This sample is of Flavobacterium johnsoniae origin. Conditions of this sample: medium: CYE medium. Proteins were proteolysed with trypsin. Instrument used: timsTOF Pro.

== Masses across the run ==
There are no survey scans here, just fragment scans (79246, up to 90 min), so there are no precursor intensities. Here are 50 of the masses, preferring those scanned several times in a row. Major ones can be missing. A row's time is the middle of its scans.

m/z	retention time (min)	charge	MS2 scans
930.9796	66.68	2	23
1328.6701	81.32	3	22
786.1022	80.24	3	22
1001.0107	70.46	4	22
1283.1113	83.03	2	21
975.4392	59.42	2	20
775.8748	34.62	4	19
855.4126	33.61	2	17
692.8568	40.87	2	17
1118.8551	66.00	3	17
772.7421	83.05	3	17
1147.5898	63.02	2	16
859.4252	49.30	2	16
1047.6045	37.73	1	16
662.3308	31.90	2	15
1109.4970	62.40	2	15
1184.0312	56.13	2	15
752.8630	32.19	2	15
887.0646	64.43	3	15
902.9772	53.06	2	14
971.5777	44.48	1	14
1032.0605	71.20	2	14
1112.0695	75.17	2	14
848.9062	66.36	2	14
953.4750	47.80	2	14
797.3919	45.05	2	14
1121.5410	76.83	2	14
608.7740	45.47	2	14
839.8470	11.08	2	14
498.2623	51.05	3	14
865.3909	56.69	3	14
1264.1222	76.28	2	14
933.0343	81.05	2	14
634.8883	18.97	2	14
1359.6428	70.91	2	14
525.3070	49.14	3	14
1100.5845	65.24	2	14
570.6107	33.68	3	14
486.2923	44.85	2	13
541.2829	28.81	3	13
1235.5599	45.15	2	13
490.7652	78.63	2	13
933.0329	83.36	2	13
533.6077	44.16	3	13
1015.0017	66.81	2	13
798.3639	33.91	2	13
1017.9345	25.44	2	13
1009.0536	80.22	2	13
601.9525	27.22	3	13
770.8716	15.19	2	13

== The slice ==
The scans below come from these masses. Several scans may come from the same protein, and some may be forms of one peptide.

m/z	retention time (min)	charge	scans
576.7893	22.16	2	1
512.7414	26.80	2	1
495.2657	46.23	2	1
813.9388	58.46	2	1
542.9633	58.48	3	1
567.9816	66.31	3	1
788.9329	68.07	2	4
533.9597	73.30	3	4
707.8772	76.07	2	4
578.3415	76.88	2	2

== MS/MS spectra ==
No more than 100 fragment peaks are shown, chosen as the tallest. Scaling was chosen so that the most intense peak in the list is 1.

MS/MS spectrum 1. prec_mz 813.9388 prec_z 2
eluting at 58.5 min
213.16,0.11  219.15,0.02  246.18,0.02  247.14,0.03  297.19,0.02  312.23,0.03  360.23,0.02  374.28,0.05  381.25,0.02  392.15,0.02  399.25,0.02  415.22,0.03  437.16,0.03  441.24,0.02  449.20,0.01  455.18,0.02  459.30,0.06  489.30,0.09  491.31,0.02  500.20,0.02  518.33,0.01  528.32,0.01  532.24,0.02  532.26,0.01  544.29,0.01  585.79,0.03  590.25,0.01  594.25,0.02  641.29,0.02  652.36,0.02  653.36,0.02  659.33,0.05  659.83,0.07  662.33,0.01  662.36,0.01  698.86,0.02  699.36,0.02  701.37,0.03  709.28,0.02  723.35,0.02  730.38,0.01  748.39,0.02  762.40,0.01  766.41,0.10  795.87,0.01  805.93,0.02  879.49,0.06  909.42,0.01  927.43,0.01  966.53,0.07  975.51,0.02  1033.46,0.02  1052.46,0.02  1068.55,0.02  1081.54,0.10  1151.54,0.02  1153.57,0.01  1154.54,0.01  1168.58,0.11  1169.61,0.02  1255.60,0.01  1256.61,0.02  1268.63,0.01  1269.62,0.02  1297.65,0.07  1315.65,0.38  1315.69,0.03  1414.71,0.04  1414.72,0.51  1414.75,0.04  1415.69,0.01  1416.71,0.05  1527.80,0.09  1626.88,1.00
What each peak is: 246.18 y2 +VK, 374.28 y3 +K, 489.30 y4 +D, 652.36 y5 +Y, 766.41 y6 +N, 879.49 y7 +L, 966.53 y8 +S, 1081.54 y9 +D, 1168.58 y10 +S, 1315.65 y11 +F, 1414.72 y12 +V, 1527.80 y13 +I, 213.16 b2 +VI, 312.23 b3 +V, 459.30 b4 +F, 748.39 b7 +SDS, 975.51 b9 +LN, 1151.54 y10-NH3, 1297.65 y11-H2O, 698.86 y12-H2O 2+, 699.36 y12-NH3 2+, 528.32 b5-H2O, 730.38 b7-H2O, 1626.88 prec, 219.15 int VF-CO, 247.14 int VF, 437.16 int FSDS, 449.20 int VFSD
Candidate sequences:
  VIVFSDSLNYDKVK (99%)

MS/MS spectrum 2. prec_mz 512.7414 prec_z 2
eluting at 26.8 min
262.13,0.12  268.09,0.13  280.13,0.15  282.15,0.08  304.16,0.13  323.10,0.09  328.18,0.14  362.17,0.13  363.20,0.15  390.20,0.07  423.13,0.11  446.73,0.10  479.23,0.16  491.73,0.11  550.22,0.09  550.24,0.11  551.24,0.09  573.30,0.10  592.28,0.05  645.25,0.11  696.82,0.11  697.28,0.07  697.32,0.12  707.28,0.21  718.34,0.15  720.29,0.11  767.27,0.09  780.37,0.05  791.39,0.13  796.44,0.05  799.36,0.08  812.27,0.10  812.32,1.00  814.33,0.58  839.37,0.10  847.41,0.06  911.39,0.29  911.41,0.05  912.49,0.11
What each peak is: 390.20 y3 +QDK, 550.22 y4 +C(+57.02), 812.32 y6 +DF, 911.39 y7 +V, 362.17 int VDF
Candidate sequences:
  IVDFC(+57.02)QDK (99%)

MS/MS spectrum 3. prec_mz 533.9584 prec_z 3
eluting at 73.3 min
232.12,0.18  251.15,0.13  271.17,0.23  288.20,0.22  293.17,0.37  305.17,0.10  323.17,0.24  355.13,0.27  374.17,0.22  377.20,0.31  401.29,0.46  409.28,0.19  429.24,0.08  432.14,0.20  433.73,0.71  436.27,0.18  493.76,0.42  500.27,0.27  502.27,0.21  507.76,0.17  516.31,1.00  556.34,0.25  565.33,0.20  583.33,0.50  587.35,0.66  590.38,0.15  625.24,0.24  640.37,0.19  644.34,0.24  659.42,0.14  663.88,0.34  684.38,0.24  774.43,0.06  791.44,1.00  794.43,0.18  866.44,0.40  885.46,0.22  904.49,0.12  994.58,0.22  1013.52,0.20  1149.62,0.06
What each peak is: 288.20 y2 +LR, 401.29 y3 +L, 516.31 y4 +D, 587.35 y5 +A, 791.44 y7 +GF, 436.27 b4, 583.33 b5 +F, 866.44 b8 +PEG, 433.73 b8 2+, 1013.52 b9 +F, 271.17 y2-NH3, 774.43 y7-NH3, 500.27 y9-H2O 2+, 305.17 b3-H2O, 565.33 b5-H2O, 374.17 int FPE
Candidate sequences:
  GKHIFPEGFADLLR (99%)

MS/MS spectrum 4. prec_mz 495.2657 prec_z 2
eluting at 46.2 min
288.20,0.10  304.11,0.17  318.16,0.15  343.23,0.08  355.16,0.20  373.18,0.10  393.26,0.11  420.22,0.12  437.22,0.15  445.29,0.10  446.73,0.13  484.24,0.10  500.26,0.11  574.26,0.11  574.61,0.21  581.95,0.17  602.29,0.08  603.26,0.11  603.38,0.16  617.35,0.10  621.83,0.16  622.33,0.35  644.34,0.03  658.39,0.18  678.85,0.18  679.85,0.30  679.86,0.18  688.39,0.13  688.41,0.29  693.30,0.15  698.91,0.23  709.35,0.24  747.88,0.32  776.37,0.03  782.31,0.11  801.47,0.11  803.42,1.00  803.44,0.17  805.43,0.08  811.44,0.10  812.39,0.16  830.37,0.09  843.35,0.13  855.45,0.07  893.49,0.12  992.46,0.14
What each peak is: 288.20 y2 +LR, 617.35 y5 +LSE, 688.39 y6 +A, 803.42 y7 +D, 373.18 b4, 355.16 b4-H2O
Candidate sequences:
  SVDALSELR (99%)

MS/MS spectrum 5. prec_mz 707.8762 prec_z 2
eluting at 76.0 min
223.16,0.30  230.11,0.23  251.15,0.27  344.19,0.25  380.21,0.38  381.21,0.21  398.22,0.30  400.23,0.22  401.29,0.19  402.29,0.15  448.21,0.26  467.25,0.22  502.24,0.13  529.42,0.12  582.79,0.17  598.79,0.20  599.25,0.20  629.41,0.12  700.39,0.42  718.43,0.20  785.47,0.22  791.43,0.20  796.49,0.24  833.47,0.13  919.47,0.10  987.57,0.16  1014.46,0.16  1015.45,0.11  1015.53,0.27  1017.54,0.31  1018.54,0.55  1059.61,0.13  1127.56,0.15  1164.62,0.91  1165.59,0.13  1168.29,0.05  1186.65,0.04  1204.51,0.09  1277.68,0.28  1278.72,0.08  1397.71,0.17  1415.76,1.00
Relative to scan 3, this peptide measures about 185.12 Da lighter. Shared peaks include that scan's y3 and y7. Moved by the same mass: scan 3's b4 to 251.15 (b2 here), b5 to 398.22 (b3 here).
What each peak is: 401.29 y3 +LLR, 791.43 y7, 1017.54 y9 +PE, 1164.62 y10 +F, 1277.68 y11 +I, 251.15 b2 +HI, 398.22 b3 +F, 1014.46 b9, 1127.56 b10 +L, 380.21 b3-H2O, 223.16 a2
Candidate sequences:
  HIFPEGFADLLR (99%)

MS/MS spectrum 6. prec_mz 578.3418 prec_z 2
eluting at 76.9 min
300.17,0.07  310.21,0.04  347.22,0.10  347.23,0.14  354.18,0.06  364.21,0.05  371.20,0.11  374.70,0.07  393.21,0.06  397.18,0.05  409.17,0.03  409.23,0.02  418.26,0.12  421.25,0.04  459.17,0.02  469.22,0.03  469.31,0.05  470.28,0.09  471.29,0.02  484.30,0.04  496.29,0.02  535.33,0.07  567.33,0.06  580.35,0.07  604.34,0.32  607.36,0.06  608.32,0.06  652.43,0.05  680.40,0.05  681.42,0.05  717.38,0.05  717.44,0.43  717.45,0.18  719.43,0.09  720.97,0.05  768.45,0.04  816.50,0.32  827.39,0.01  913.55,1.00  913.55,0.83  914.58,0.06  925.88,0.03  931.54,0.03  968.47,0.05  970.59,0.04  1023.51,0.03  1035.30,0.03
What each peak is: 347.23 y3 +ISK, 418.26 y4 +A, 604.34 y5 +W, 717.44 y6 +L, 816.50 y7 +V, 913.55 y8 +P, 421.25 b4-H2O, 300.17 int LW, 310.21 int LPV, 470.28 int VLWA, 496.29 int PVLW, 567.33 int PVLWA
Candidate sequences:
  ELPVLWAISK (99%)

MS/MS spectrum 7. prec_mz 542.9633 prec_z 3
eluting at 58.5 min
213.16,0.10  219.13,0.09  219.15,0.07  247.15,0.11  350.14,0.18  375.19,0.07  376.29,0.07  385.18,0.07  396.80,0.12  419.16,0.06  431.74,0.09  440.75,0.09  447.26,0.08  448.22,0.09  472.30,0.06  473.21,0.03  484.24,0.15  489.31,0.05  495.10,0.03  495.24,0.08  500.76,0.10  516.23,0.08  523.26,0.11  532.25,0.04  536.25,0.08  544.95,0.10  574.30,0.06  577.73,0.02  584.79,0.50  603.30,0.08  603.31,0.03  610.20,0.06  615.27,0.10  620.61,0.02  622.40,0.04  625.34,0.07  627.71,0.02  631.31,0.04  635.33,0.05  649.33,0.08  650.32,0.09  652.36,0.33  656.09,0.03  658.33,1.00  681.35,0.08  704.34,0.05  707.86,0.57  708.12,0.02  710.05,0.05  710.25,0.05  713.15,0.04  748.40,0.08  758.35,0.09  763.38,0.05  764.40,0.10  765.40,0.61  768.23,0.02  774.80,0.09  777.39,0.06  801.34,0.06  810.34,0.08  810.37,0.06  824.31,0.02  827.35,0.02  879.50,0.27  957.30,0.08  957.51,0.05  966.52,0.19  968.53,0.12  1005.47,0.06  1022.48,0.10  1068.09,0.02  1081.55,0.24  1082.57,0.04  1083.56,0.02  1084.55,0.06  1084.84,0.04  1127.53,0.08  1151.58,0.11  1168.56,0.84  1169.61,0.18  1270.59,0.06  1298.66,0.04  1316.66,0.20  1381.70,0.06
Same neutral mass as scan 1, at another charge and at about the same time. The peaks in common include scan 1's b2, b7, y4, y5, y7, y8 and y9.
What each peak is: 489.31 y4, 652.36 y5 +Y, 879.50 y7 +LN, 966.52 y8 +S, 1081.55 y9 +D, 584.79 y10 2+ +S, 658.33 y11 2+ +F, 707.86 y12 2+ +V, 764.40 y13 2+ +I, 213.16 b2 +VI, 748.40 b7, 1381.70 b12, 375.19 y6-NH3 2+, 431.74 y7-NH3 2+, 649.33 y11-H2O 2+, 957.51 b9-H2O, 247.15 int VF, 350.14 int FSD, 447.26 int IVFS
Candidate sequences:
  VIVFSDSLNYDKVK (99%)

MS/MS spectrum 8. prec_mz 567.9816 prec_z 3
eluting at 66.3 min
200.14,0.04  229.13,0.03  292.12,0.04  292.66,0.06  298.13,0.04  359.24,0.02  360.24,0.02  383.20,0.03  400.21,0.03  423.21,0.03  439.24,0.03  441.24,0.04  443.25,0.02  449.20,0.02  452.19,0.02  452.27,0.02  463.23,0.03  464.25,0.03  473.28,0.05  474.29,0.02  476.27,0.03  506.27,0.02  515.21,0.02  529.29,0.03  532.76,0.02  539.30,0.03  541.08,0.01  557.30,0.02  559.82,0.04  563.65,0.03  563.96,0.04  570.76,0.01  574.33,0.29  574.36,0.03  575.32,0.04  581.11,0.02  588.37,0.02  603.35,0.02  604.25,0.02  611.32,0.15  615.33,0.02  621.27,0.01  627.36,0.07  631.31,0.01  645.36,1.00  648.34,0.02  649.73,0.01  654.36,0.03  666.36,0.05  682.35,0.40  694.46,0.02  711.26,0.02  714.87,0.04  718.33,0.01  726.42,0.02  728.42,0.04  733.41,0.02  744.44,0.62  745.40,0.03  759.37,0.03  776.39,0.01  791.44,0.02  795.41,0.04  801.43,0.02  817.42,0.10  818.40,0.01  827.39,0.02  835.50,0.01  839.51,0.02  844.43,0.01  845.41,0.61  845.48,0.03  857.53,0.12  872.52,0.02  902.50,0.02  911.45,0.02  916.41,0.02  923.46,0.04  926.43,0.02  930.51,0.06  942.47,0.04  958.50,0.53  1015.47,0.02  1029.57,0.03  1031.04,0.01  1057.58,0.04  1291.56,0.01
What each peak is: -
Candidate sequences: not identified

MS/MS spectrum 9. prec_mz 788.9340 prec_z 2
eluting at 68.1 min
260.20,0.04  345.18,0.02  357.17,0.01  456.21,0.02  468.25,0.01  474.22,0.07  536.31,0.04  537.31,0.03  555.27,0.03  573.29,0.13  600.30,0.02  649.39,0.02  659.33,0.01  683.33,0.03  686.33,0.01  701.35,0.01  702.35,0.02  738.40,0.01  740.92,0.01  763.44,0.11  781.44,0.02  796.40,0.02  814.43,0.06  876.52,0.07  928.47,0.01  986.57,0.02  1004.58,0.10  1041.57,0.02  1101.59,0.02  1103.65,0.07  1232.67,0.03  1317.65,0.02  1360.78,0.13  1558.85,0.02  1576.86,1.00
What each peak is: -
Candidate sequences: not identified

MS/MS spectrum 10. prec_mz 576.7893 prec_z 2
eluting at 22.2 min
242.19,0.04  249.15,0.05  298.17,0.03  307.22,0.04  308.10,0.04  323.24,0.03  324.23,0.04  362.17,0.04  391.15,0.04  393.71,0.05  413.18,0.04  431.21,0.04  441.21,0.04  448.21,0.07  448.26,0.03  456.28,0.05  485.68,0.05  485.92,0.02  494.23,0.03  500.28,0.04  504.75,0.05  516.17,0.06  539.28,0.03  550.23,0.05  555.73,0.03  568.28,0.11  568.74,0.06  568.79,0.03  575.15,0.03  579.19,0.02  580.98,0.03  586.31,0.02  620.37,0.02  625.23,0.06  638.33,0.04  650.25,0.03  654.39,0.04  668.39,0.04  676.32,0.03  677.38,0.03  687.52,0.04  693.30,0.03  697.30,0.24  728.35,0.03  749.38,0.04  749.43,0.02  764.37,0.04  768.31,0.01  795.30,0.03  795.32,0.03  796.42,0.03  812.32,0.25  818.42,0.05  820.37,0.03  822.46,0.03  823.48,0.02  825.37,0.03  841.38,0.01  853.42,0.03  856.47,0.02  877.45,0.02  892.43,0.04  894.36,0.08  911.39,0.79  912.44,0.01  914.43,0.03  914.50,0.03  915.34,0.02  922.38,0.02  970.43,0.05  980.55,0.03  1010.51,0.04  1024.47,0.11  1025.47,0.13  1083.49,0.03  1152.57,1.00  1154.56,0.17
Compared with scan 2, this peptide measures about 128.10 Da heavier. Shared peaks include that scan's y4, y6 and y7.
What each peak is: 550.23 y4, 697.30 y5 +F, 812.32 y6 +D, 911.39 y7 +V, 1024.47 y8 +I, 242.19 b2 +KI, 456.28 b4 +VD, 795.30 y6-NH3, 894.36 y7-NH3, 323.24 b3-H2O, 324.23 b3-NH3, 568.28 prec-NH3 2+, 1152.57 prec, 362.17 int VDF, 1025.47 y8 iso1
Candidate sequences:
  KIVDFC(+57.02)QDK (99%)

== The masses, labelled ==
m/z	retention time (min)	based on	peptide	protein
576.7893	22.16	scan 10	KIVDFC(+57.02)QDK	pncB
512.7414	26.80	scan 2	IVDFC(+57.02)QDK	pncB
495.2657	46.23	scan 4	SVDALSELR	pncB
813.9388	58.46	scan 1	VIVFSDSLNYDKVK	pncB
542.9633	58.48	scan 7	VIVFSDSLNYDKVK	pncB
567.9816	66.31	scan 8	unlabelled	-
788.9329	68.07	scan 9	unlabelled	-
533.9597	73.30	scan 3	GKHIFPEGFADLLR	pncB
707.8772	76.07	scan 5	HIFPEGFADLLR	pncB
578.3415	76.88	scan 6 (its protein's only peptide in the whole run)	ELPVLWAISK	DUF808 domain-containing protein (A0A1J7BR32) (rests on one peptide)

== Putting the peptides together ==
- Scans 1, 2, 3, 4, 5, 7 and 10: 6 peptides of Nicotinate phosphoribosyltransferase (pncB, A0A1M5P343). These scans cover residues 53-66, 68-76 and 316-338 of its 404 residues.